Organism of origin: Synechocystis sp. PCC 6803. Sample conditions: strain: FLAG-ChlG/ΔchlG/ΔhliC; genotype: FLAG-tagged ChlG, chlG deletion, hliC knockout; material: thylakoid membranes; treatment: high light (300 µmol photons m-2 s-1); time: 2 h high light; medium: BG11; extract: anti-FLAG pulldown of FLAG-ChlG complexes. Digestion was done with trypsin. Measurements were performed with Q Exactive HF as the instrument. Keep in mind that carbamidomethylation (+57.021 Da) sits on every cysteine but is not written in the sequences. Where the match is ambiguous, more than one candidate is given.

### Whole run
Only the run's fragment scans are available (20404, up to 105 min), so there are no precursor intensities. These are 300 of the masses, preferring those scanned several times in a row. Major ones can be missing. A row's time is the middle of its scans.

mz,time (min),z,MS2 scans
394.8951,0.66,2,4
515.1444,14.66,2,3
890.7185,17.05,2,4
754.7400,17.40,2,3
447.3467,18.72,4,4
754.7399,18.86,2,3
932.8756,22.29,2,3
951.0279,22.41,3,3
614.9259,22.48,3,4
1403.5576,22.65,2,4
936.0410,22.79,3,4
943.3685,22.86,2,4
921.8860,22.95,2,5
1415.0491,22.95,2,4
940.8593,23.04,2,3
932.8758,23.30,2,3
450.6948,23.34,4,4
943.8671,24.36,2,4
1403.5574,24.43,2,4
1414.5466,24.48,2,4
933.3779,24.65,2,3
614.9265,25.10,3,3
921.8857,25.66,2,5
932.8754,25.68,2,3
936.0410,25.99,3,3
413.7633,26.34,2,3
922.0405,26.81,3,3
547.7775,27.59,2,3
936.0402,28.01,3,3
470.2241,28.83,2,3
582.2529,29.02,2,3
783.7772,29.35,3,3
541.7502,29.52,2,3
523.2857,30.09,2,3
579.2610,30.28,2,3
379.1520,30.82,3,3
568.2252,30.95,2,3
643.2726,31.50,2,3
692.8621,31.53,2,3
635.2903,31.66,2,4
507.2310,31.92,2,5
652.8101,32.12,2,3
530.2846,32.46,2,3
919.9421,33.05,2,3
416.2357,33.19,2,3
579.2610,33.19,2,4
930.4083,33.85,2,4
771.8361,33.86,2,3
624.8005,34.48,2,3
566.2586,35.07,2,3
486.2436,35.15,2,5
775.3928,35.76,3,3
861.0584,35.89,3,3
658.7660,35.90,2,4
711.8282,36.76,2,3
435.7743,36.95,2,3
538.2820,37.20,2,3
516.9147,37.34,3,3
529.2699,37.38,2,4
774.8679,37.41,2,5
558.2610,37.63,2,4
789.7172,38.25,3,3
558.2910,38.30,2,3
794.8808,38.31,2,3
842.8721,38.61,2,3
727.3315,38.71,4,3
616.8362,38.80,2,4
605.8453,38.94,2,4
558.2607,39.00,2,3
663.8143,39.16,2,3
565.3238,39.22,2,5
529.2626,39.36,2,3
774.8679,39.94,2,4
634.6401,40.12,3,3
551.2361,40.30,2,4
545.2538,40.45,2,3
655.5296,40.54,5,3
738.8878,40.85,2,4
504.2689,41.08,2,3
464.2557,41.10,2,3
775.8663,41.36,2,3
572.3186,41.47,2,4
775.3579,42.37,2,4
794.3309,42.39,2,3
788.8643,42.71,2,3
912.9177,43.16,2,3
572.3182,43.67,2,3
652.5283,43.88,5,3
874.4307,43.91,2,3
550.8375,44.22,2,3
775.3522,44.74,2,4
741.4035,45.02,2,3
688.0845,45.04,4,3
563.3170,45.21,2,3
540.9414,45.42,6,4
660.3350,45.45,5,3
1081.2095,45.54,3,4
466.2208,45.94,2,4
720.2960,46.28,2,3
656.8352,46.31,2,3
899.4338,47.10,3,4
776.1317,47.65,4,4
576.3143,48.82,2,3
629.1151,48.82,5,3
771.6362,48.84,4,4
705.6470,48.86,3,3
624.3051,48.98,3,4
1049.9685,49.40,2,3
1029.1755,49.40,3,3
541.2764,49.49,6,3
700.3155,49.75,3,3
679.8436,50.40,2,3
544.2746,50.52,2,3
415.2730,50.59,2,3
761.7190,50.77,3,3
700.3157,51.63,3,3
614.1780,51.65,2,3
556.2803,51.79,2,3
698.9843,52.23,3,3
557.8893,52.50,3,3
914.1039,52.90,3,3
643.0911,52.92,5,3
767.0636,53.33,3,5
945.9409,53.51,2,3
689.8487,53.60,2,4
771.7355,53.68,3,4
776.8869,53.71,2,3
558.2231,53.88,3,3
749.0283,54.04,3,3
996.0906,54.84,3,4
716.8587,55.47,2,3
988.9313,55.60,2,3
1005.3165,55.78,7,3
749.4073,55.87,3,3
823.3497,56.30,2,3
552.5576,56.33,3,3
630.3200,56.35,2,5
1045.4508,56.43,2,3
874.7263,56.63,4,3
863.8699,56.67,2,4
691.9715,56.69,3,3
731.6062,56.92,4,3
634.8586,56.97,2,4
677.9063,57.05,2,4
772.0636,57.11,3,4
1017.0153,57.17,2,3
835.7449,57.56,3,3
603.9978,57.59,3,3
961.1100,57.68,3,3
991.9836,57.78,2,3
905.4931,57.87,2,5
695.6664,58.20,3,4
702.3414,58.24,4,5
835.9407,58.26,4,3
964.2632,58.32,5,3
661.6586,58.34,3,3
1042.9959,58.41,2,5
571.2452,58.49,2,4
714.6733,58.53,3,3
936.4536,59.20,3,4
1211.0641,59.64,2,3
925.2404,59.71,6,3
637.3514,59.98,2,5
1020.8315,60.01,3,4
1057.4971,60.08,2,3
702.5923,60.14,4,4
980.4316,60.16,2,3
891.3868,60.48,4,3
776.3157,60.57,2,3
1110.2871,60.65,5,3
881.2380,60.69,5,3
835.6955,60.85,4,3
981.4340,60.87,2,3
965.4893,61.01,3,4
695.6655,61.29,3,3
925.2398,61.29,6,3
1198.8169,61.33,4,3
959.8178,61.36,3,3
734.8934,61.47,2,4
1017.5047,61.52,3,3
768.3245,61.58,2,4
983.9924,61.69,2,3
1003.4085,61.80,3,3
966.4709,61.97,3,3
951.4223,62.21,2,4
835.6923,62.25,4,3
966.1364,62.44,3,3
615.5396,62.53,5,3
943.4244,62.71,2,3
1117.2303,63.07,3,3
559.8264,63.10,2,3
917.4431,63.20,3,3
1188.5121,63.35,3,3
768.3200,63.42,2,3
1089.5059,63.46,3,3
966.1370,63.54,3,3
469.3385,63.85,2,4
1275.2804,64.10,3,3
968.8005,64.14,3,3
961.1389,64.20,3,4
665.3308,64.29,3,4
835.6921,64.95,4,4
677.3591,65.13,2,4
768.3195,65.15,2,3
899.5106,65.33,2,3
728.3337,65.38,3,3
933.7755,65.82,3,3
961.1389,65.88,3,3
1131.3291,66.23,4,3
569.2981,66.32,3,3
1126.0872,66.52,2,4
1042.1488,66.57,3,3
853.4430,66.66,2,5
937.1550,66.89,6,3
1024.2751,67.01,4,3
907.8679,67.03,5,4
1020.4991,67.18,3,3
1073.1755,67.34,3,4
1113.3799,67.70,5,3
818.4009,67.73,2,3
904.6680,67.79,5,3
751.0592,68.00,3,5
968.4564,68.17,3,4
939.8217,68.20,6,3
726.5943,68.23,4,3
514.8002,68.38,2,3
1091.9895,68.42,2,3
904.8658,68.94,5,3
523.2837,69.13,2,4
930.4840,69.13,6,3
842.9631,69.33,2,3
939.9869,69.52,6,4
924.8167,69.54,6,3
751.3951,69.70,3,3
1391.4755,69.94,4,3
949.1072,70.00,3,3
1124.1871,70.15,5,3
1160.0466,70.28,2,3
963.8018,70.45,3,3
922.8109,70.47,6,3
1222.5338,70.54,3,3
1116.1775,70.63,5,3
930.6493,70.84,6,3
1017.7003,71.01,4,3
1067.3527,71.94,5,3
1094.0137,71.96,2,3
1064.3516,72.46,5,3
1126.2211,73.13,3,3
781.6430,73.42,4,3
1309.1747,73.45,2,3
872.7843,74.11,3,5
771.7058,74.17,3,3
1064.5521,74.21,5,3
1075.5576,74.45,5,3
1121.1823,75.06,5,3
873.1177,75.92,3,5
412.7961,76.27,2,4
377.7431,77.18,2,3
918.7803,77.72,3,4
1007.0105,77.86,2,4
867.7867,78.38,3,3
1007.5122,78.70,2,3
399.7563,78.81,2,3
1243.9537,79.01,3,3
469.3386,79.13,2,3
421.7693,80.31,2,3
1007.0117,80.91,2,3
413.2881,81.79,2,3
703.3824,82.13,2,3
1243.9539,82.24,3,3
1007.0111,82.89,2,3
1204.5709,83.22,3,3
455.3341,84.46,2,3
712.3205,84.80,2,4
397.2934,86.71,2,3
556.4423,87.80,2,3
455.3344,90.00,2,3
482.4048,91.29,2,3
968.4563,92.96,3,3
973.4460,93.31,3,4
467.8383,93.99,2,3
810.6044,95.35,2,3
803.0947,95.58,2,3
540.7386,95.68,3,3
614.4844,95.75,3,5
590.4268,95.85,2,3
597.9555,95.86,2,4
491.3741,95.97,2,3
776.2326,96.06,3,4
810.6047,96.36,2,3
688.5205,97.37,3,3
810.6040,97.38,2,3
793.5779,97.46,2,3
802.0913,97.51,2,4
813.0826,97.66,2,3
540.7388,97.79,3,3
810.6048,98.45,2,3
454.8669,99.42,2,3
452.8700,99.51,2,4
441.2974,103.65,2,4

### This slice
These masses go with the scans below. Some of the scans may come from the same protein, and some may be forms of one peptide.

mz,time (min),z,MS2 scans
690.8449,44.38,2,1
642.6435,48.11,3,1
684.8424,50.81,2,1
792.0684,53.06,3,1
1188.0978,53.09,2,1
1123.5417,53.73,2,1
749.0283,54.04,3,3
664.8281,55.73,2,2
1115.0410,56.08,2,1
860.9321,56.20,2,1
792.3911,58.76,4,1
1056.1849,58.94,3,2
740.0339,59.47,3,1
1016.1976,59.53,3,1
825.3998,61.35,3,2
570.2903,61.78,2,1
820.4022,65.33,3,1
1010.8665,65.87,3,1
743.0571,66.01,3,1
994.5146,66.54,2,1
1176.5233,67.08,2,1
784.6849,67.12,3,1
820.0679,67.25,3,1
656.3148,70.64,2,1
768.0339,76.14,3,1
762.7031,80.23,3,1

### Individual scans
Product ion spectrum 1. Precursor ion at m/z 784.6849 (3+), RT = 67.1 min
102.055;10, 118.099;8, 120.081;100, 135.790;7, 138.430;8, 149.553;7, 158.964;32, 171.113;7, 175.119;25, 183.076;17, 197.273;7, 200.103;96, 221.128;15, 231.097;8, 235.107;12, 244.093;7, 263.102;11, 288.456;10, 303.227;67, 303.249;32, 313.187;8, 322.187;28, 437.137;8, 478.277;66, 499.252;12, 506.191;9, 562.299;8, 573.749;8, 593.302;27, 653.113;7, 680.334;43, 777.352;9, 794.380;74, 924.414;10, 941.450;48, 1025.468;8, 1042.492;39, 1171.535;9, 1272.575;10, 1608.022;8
Candidate peptides:
#1 AQLGEGFDFDTETFNSDGVFR	99%
Fragment assignments:
102.055  E immonium
120.081  F immonium
171.113  internal-LG
175.119  y1
183.076  b2-NH3
200.103  b2
231.097  internal-TE
235.107  internal-FD-CO
244.093  internal-GEG
263.102  internal-FD
313.187  b3
322.187  y2
478.277  y4
499.252  b5
593.302  y5
680.334  y6
777.352  y7-NH3
794.380  y7
924.414  y8-NH3
941.450  y8
1025.468  y9-NH3
1042.492  y9
1171.535  y10
1272.575  y11

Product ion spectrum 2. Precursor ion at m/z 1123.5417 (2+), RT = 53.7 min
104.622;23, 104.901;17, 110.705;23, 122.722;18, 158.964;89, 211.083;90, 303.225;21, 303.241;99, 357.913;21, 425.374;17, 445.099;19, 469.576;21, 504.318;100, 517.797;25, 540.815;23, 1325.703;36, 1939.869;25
Candidate peptides:
#1 TGAM[Oxidation]NSGDGIAQEWIGHPIFK isolated at M+1	60%
#2 another sequence or form	40%
Fragment assignments:
504.318  y4
1325.703  y11

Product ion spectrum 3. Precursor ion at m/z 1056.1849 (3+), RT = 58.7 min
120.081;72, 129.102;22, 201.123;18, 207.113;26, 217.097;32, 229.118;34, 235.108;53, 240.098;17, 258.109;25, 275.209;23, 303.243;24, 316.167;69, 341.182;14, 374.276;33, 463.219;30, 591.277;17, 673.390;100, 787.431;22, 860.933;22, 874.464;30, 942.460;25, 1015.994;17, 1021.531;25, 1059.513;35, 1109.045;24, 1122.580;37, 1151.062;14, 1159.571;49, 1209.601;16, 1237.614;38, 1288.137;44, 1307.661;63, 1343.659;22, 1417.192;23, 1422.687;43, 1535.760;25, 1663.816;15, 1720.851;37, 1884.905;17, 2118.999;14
Candidate peptides:
#1 FSVEQTGVTVSFYGGALDGQTFSNPSDVKK isolated at M+1	99%
Fragment assignments:
120.081  F immonium
129.102  y1-H2O
201.123  internal-VT
207.113  a2
217.097  b2-H2O
229.118  internal-VE
235.108  b2
240.098  internal-EQ-H2O
258.109  internal-EQ
275.209  y2
316.167  b3-H2O
374.276  y3
463.219  b4
591.277  b5
673.390  y6
787.431  y7
860.933  y17++
874.464  y8
942.460  y18++
1015.994  y19++
1021.531  y9
1059.513  y20++
1109.045  y21++
1122.580  y10
1151.062  y22-NH3++
1159.571  y22++
1237.614  y24++
1288.137  y25++
1307.661  y12
1343.659  y26-NH3++
1422.687  y13
1535.760  y14
1663.816  y16
1720.851  y17

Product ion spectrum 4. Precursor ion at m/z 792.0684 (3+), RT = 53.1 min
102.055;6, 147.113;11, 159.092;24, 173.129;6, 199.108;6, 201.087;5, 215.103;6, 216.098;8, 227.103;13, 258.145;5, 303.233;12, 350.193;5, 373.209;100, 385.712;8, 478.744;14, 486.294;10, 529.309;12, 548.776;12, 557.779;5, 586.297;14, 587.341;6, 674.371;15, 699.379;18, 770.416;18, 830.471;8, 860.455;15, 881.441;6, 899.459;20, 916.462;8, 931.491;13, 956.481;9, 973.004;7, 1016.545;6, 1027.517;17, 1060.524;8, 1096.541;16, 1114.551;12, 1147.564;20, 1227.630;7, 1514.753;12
Candidate peptides:
#1 RVDSQLAEGASLSEAWSTIPEK	99%
Fragment assignments:
102.055  E immonium
147.113  y1
159.092  W immonium
199.108  internal-PE-CO
201.087  internal-AE
215.103  internal-VD
216.098  internal-SQ
227.103  internal-PE
258.145  y2-H2O
350.193  b6++
373.209  y3
385.712  b7++
478.744  b9++
486.294  y4
548.776  b11-H2O++
557.779  b11++
586.297  b5
587.341  y5
674.371  y6
699.379  b6
770.416  b7
860.455  y7
881.441  b8-H2O
899.459  b8
931.491  y8
956.481  b9
1027.517  b10
1060.524  y9
1096.541  b11-H2O
1114.551  b11
1147.564  y10
1227.630  b12
1514.753  b15

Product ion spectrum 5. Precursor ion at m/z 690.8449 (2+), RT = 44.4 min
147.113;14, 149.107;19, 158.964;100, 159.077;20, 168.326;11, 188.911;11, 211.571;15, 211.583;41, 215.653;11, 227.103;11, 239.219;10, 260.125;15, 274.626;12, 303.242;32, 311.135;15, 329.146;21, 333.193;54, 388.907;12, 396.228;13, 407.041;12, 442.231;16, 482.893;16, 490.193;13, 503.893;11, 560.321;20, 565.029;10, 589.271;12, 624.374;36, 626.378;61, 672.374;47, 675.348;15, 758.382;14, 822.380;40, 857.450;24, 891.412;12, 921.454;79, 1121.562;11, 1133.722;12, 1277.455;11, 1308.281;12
Candidate peptides:
#1 TGTSIVM[Oxidation]DGAVWK	99%
Fragment assignments:
147.113  y1
159.077  b2
260.125  b3
329.146  b4-H2O
333.193  y2
442.231  b5-H2O
560.321  y5
675.348  y6
758.382  y7-CH4SO
822.380  y7
857.450  y8-CH4SO
921.454  y8
1121.562  y10

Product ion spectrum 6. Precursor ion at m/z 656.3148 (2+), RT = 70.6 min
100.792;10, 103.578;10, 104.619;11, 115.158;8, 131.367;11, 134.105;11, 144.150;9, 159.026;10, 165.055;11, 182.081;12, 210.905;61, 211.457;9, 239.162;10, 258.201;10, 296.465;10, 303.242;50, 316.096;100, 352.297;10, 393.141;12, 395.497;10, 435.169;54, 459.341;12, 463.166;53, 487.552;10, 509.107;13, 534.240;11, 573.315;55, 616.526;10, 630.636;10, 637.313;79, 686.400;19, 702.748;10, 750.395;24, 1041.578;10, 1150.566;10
Candidate peptides:
#1 [Gln->pyro-Glu]-QGM[Oxidation]FVLPFM[Oxidation]AR	90%
Fragment assignments:
316.096  b3
435.169  a4
463.166  b4
573.315  y5-CH4SO
637.313  y5
686.400  y6-CH4SO
750.395  y6

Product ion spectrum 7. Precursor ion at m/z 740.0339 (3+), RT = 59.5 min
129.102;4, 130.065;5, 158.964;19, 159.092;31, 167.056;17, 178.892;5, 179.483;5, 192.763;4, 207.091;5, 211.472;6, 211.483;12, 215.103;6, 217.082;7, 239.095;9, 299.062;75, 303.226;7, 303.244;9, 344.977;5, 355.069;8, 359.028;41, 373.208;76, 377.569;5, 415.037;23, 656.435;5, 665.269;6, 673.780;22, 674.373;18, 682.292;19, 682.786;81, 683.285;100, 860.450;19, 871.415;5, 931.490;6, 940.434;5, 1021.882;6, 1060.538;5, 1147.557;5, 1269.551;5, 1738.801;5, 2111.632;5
Relative to scan 4, the neutral mass is about 156.10 Da lighter. Recurring here: scan 4's y3, y6, y7, y8, y9 and y10. Moved by the same mass: scan 4's b10 to 871.415 (b9 here).
Candidate peptides:
#1 VDSQLAEGASLSEAWSTIPEK	90%
Fragment assignments:
129.102  y1-H2O
159.092  W immonium
215.103  b2
373.208  y3
674.373  y6
860.450  y7
871.415  b9
931.490  y8
940.434  b10-H2O
1060.538  y9
1147.557  y10

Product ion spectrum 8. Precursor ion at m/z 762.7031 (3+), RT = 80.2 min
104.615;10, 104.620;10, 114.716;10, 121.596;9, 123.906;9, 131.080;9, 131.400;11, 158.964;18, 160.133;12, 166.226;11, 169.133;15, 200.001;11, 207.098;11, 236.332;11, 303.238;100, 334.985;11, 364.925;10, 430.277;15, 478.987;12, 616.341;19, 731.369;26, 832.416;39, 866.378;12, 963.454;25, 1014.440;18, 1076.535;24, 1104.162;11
Candidate peptides:
#1 MPNFFETFPVIMTDADGVVR	90%
Fragment assignments:
430.277  y4
616.341  y6
731.369  y7
832.416  y8
963.454  y9
1014.440  b8
1076.535  y10

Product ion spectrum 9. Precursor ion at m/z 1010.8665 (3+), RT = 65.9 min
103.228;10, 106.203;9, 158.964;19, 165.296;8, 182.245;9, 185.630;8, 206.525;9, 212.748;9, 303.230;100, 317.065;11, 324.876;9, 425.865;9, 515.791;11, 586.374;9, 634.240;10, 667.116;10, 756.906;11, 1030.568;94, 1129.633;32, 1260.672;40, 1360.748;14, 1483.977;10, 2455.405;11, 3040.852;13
Candidate peptides:
#1 GDTATGGTKPAILETGAQVMVPLFIAQGER isolated at M+2	60%
#2 another sequence or form	40%
Fragment assignments:
515.791  y9++
1030.568  y9
1129.633  y10
1260.672  y11

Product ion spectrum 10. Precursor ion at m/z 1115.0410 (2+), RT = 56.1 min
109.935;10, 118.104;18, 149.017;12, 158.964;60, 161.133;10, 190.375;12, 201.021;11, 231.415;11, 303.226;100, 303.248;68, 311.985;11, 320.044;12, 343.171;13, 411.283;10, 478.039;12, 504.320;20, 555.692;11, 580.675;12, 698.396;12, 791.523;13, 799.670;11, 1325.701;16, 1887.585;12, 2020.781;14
Candidate peptides:
#1 TGAMNSGDGIAQEWIGHPIFK	60%
#2 another sequence or form	40%
Fragment assignments:
504.320  y4
698.396  y6
1325.701  y11

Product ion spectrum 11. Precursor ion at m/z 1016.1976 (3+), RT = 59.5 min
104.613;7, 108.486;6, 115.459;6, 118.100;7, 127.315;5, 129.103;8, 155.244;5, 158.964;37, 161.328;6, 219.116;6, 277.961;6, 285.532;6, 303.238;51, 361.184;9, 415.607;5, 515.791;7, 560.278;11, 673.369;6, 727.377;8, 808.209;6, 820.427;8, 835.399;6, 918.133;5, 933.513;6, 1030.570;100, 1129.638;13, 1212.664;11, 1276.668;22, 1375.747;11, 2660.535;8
Candidate peptides:
#1 GDTATGGTKPAILETGAQVM[Oxidation]VPLFIAQGER isolated at M+2	90%
Fragment assignments:
361.184  y3
515.791  y9++
560.278  y5
673.369  y6
820.427  y7
933.513  y8
1030.570  y9
1129.638  y10
1276.668  y11
1375.747  y12

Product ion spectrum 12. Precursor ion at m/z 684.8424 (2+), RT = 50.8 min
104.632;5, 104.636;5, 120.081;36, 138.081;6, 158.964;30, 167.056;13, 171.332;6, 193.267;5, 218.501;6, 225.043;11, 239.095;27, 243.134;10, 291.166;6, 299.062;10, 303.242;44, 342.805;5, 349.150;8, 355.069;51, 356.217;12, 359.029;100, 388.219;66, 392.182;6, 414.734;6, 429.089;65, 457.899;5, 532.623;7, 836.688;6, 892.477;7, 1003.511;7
Candidate peptides:
#1 NSFQLDYLPSGK	90%
Fragment assignments:
120.081  F immonium
291.166  y3
349.150  b3
388.219  y4
392.182  internal-LDY
892.477  y8
1003.511  y9-NH3

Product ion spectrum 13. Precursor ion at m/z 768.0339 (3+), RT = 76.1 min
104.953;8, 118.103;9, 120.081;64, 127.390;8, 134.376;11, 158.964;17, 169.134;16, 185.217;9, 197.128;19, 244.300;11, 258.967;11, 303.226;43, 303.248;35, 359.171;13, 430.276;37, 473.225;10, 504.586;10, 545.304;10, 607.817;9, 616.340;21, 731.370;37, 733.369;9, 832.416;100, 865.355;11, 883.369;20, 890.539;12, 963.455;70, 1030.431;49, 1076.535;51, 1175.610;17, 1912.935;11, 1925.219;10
Compared with scan 8, this peptide measures about 15.99 Da heavier. Shared peaks include that scan's y4, y6, y7, y8, y9 and y10. Shifted by that mass: that scan's b8 to 1030.431.
Candidate peptides:
#1 M[Oxidation]PNFFETFPVIMTDADGVVR	99%
Fragment assignments:
120.081  F immonium
169.134  internal-PV-CO
197.128  internal-PV
359.171  internal-PNF
430.276  y4
473.225  y9-H2O++
545.304  y5
616.340  y6
731.370  y7
832.416  y8
865.355  b7-H2O
883.369  b7
963.455  y9
1030.431  b8
1076.535  y10
1175.610  y11

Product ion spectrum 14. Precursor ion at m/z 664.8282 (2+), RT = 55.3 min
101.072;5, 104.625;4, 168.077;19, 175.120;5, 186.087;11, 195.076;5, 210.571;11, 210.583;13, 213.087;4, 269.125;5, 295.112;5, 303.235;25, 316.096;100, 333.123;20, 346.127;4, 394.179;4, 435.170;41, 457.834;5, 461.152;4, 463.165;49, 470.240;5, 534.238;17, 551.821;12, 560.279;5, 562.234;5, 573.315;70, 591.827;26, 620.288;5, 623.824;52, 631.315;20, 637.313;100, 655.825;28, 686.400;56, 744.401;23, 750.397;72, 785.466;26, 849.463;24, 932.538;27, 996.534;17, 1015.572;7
Against scan 6, this peptide measures about 17.03 Da heavier. The peaks in common include scan 6's y5 and y6. Moved by the same mass: scan 6's b3 to 333.123.
Candidate peptides:
#1 QGM[Oxidation]FVLPFM[Oxidation]AR	99%
Fragment assignments:
101.072  a1
168.077  b2-H2O
175.120  y1
186.087  b2
269.125  b3-CH4SO
295.112  internal-M[Oxidation]F
316.096  b3-NH3
333.123  b3
394.179  internal-M[Oxidation]FV
463.165  b4-NH3
562.234  b5-NH3
573.315  y5-CH4SO
620.288  y5-NH3
637.313  y5
655.825  prec-H2O++
686.400  y6-CH4SO
750.397  y6
785.466  y7-CH4SO
849.463  y7
932.538  y8-CH4SO
996.534  y8

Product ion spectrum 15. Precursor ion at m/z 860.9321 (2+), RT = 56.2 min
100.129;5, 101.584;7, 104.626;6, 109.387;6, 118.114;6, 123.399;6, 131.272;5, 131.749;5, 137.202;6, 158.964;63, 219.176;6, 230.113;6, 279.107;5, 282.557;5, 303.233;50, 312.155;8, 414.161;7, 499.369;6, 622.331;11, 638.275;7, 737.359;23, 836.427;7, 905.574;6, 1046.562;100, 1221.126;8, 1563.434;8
Candidate peptides:
#1 ELSDTQPLVDLYNGR isolated at M+1	90%
Fragment assignments:
312.155  b3-H2O
622.331  y5
737.359  y6
836.427  y7
1046.562  y9

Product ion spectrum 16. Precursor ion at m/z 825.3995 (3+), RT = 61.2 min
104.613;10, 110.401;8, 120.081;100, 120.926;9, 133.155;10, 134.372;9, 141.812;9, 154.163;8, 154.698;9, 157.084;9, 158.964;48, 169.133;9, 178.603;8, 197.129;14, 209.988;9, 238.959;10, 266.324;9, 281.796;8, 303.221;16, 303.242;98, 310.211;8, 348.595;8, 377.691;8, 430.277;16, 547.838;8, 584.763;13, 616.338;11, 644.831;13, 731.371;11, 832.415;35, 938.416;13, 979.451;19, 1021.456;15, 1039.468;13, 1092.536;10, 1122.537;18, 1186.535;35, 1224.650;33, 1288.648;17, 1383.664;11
Relative to scan 13, the neutral mass is about 172.10 Da heavier. Recurring here: scan 13's y4, y6, y7 and y8.
Candidate peptides:
#1 RM[Oxidation]PNFFETFPVIM[Oxidation]TDADGVVR	90%
Fragment assignments:
120.081  F immonium
169.133  internal-PV-CO
197.129  internal-PV
310.211  internal-PVI
430.277  y4
584.763  b9-H2O++
616.338  y6
644.831  y12++
731.371  y7
832.415  y8
938.416  b7
979.451  y9
1021.456  b8-H2O
1039.468  b8
1092.536  y10
1122.537  b9-CH4SO
1186.535  b9
1224.650  y12-CH4SO
1288.648  y12

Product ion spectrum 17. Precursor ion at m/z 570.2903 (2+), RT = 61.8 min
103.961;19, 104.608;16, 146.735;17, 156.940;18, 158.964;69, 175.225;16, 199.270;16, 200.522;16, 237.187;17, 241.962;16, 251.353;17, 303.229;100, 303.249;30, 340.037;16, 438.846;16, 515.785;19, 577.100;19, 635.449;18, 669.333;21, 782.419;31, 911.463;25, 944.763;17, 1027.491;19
Candidate peptides:
#1 LDEIAEFFR	90%
Fragment assignments:
669.333  y5
782.419  y6
911.463  y7

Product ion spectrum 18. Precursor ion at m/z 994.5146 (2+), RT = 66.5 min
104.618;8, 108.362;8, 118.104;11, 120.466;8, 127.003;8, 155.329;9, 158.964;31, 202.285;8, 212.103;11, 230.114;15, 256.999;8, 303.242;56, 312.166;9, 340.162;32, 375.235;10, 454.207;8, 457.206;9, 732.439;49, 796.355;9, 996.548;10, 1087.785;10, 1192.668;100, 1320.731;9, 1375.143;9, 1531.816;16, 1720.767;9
Candidate peptides:
#1 [Acetyl]-ATQNPNQPVTYPIFTVR	90%
Fragment assignments:
212.103  internal-NP
230.114  internal-TQ
340.162  internal-QNP
375.235  y3
454.207  internal-QNPN
457.206  b4
732.439  y6
796.355  b7
996.548  y8
1192.668  y10
1320.731  y11
1531.816  y13

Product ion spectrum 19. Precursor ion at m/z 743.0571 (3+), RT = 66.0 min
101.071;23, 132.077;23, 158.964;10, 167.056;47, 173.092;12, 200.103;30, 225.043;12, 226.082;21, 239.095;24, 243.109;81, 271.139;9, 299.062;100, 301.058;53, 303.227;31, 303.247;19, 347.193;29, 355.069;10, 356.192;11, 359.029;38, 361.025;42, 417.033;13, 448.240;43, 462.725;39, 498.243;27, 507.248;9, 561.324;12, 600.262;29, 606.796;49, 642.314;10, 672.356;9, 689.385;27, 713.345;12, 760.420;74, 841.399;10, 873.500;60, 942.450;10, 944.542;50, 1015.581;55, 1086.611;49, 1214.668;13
Candidate peptides:
#1 NQLDELQTAQAAALAQLTAEK	99%
Fragment assignments:
101.071  Q immonium
173.092  internal-TA
200.103  internal-AQ
226.082  b2-NH3
243.109  b2
271.139  internal-AQA
347.193  y3
356.192  b3
448.240  y4
561.324  y5
600.262  b5
672.356  y6-NH3
689.385  y6
713.345  b6
760.420  y7
841.399  b7
873.500  y8
942.450  b8
944.542  y9
1015.581  y10
1086.611  y11
1214.668  y12

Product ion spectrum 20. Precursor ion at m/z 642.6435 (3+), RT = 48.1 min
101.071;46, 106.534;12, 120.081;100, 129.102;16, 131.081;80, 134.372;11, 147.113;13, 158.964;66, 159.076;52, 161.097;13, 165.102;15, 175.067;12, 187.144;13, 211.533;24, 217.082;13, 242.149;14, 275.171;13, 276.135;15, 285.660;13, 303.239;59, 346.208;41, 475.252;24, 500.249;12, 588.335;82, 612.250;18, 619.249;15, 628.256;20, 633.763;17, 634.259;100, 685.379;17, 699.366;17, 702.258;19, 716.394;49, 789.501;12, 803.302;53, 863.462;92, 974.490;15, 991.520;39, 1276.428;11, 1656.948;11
Candidate peptides:
#1 SASEDTETLQFQLEAQK isolated at M+1	99%
Fragment assignments:
101.071  Q immonium
120.081  F immonium
129.102  y1-H2O
131.081  a2
147.113  y1
159.076  b2
217.082  internal-SE
242.149  internal-LQ
275.171  y2
276.135  internal-QF
346.208  y3
475.252  y4
588.335  y5
699.366  y6-NH3
702.258  b7-H2O
716.394  y6
803.302  b8-H2O
863.462  y7
974.490  y8-NH3
991.520  y8

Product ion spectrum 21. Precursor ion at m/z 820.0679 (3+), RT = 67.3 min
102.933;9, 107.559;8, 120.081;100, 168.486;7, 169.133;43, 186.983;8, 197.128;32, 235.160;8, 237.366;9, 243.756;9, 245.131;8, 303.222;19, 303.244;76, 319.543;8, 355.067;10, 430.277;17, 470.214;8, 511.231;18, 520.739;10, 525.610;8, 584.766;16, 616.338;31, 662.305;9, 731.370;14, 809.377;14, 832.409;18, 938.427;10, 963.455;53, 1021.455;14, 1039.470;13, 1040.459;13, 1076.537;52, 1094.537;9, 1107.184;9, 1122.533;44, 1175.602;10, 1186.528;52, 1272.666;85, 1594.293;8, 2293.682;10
Against scan 16, the neutral mass is about 15.99 Da lighter. Recurring here: scan 16's b7, b8, b9, y4, y6, y7 and y8. Shifted by that mass: scan 16's y9 to 963.455, y10 to 1076.537, y12 to 1272.666.
Candidate peptides:
#1 RM[Oxidation]PNFFETFPVIMTDADGVVR	99%
Fragment assignments:
120.081  F immonium
169.133  internal-PV-CO
197.128  internal-PV
245.131  internal-IM
430.277  y4
511.231  b8-H2O++
584.766  b9-H2O++
616.338  y6
662.305  b5
731.370  y7
809.377  b6
832.409  y8
938.427  b7
963.455  y9
1021.455  b8-H2O
1039.470  b8
1076.537  y10
1122.533  b9-CH4SO
1175.602  y11
1186.528  b9
1272.666  y12

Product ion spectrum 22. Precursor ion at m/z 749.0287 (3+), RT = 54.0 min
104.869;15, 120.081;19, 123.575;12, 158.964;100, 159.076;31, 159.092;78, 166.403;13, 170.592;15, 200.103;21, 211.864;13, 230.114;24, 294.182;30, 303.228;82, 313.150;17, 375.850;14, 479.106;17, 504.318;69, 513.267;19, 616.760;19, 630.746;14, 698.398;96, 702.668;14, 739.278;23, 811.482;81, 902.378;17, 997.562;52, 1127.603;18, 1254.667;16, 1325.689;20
Candidate peptides:
#1 TGAM[Oxidation]NSGDGIAQEWIGHPIFK	90%
Fragment assignments:
120.081  F immonium
159.076  b2
159.092  W immonium
200.103  internal-AQ
230.114  b3
294.182  y2
313.150  b4-CH4SO
504.318  y4
698.398  y6
811.482  y7
997.562  y8
1254.667  y10
1325.689  y11

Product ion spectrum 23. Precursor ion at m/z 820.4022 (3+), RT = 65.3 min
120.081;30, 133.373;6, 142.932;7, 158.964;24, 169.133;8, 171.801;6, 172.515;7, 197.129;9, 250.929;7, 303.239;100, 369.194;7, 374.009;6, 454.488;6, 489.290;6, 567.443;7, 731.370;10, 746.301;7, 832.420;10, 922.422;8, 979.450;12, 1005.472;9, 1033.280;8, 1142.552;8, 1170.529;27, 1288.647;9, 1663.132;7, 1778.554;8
Candidate peptides:
#1 RMPNFFETFPVIM[Oxidation]TDADGVVR isolated at M+1	90%
Fragment assignments:
120.081  F immonium
731.370  y7
832.420  y8
922.422  b7
979.450  y9
1005.472  b8-H2O
1142.552  b20++
1170.529  b9
1288.647  y12

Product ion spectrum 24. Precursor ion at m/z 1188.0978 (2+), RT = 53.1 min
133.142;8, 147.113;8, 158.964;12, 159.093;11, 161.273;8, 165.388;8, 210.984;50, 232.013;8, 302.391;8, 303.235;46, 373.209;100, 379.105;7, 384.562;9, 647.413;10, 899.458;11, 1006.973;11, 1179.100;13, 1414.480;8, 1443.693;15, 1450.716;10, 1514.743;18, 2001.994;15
Candidate peptides:
#1 RVDSQLAEGASLSEAWSTIPEK isolated at M+1	60%
#2 another sequence or form	40%
Fragment assignments:
147.113  y1
159.093  W immonium
373.209  y3
899.458  b8
1514.743  b15
2001.994  b19

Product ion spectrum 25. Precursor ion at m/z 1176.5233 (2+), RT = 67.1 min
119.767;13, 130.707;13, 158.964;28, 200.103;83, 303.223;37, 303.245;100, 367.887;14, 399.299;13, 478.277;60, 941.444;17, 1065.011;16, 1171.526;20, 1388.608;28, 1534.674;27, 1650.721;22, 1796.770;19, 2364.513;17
The same neutral mass as scan 1, at another charge and at about the same time. The peaks in common include that scan's b2, y4, y8 and y10.
Candidate peptides:
#1 AQLGEGFDFDTETFNSDGVFR	90%
Fragment assignments:
200.103  b2
478.277  y4
941.444  y8
1171.526  y10
1534.674  y13
1796.770  y15

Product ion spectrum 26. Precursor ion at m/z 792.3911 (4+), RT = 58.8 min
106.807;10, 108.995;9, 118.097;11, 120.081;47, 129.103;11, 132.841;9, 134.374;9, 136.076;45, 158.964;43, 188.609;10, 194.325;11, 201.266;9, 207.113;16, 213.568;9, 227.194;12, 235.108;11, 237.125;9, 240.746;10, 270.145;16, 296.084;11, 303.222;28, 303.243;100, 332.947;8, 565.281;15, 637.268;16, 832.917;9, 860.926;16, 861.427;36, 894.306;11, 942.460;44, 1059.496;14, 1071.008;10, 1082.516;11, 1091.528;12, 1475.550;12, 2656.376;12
Candidate peptides:
#1 FSVEQTGVTVSFYGGALDGQTFSNPSDVKK isolated at M+1	60%
#2 another sequence or form	40%
Fragment assignments:
120.081  F immonium
129.103  y1-H2O
136.076  Y immonium
207.113  a2
235.108  b2
860.926  y17++
861.427  y17++ isotope
942.460  y18++
1059.496  y20++

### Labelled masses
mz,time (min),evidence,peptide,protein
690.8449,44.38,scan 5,TGTSIVM[Oxidation]DGAVWK,efp
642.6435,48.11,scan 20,SASEDTETLQFQLEAQK isolated at M+1,Sll1665 protein (P72805)
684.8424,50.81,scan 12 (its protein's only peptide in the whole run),NSFQLDYLPSGK,UDP-glucose 4-epimerase (P73424) (rests on one peptide)
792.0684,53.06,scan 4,RVDSQLAEGASLSEAWSTIPEK,psbB
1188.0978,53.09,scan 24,RVDSQLAEGASLSEAWSTIPEK isolated at M+1 (uncertain),"psbB, if the peptide is right"
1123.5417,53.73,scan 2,TGAM[Oxidation]NSGDGIAQEWIGHPIFK isolated at M+1 (uncertain),"psbB, if the peptide is right"
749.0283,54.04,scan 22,TGAM[Oxidation]NSGDGIAQEWIGHPIFK,psbB
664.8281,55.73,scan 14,QGM[Oxidation]FVLPFM[Oxidation]AR,psbB
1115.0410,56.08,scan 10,TGAMNSGDGIAQEWIGHPIFK (uncertain),"psbB, if the peptide is right"
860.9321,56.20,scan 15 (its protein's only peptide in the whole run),ELSDTQPLVDLYNGR isolated at M+1,UDP-glucose 4-epimerase (P73424) (rests on one peptide)
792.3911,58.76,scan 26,FSVEQTGVTVSFYGGALDGQTFSNPSDVKK isolated at M+1 (uncertain),"psbB, if the peptide is right"
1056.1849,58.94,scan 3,FSVEQTGVTVSFYGGALDGQTFSNPSDVKK isolated at M+1,psbB
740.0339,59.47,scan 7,VDSQLAEGASLSEAWSTIPEK,psbB
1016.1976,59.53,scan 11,GDTATGGTKPAILETGAQVM[Oxidation]VPLFIAQGER isolated at M+2,efp
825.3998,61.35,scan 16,RM[Oxidation]PNFFETFPVIM[Oxidation]TDADGVVR,psbB
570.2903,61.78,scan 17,LDEIAEFFR,ppa
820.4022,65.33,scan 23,RMPNFFETFPVIM[Oxidation]TDADGVVR isolated at M+1,psbB
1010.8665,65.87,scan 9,GDTATGGTKPAILETGAQVMVPLFIAQGER isolated at M+2 (uncertain),"efp, if the peptide is right"
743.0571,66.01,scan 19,NQLDELQTAQAAALAQLTAEK,Sll1665 protein (P72805)
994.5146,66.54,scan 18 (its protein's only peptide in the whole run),[Acetyl]-ATQNPNQPVTYPIFTVR,psbF (rests on one peptide)
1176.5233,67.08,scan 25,AQLGEGFDFDTETFNSDGVFR,psbB
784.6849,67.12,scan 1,AQLGEGFDFDTETFNSDGVFR,psbB
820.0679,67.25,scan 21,RM[Oxidation]PNFFETFPVIMTDADGVVR,psbB
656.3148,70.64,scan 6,[Gln->pyro-Glu]-QGM[Oxidation]FVLPFM[Oxidation]AR,psbB
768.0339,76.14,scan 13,M[Oxidation]PNFFETFPVIMTDADGVVR,psbB
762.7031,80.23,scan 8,MPNFFETFPVIMTDADGVVR,psbB

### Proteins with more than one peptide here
- Scans 1, 3, 4, 6, 7, 8, 13, 14, 16, 21, 22, 23 and 25: 8 peptides of Photosystem II CP47 reaction center protein (psbB, P05429). These scans cover residues 58-68, 287-308, 327-347, 358-378, 390-419 and 424-444 of its 507 residues. Scans 2, 10, 24 and 26 may belong here too.
- Scans 5 and 11: 2 peptides of Elongation factor P (efp, Q55119). These scans cover residues 9-21 and 142-171 of its 187 residues. Scan 9 may belong here too.
- Scans 12 and 15: 2 peptides of UDP-glucose 4-epimerase (slr1540, P73424). These scans cover residues 74-88 and 283-294 of its 311 residues.
- Scans 19 and 20: 2 peptides of Sll1665 protein (sll1665, P72805). These scans cover residues 45-61 and 80-100 of its 589 residues.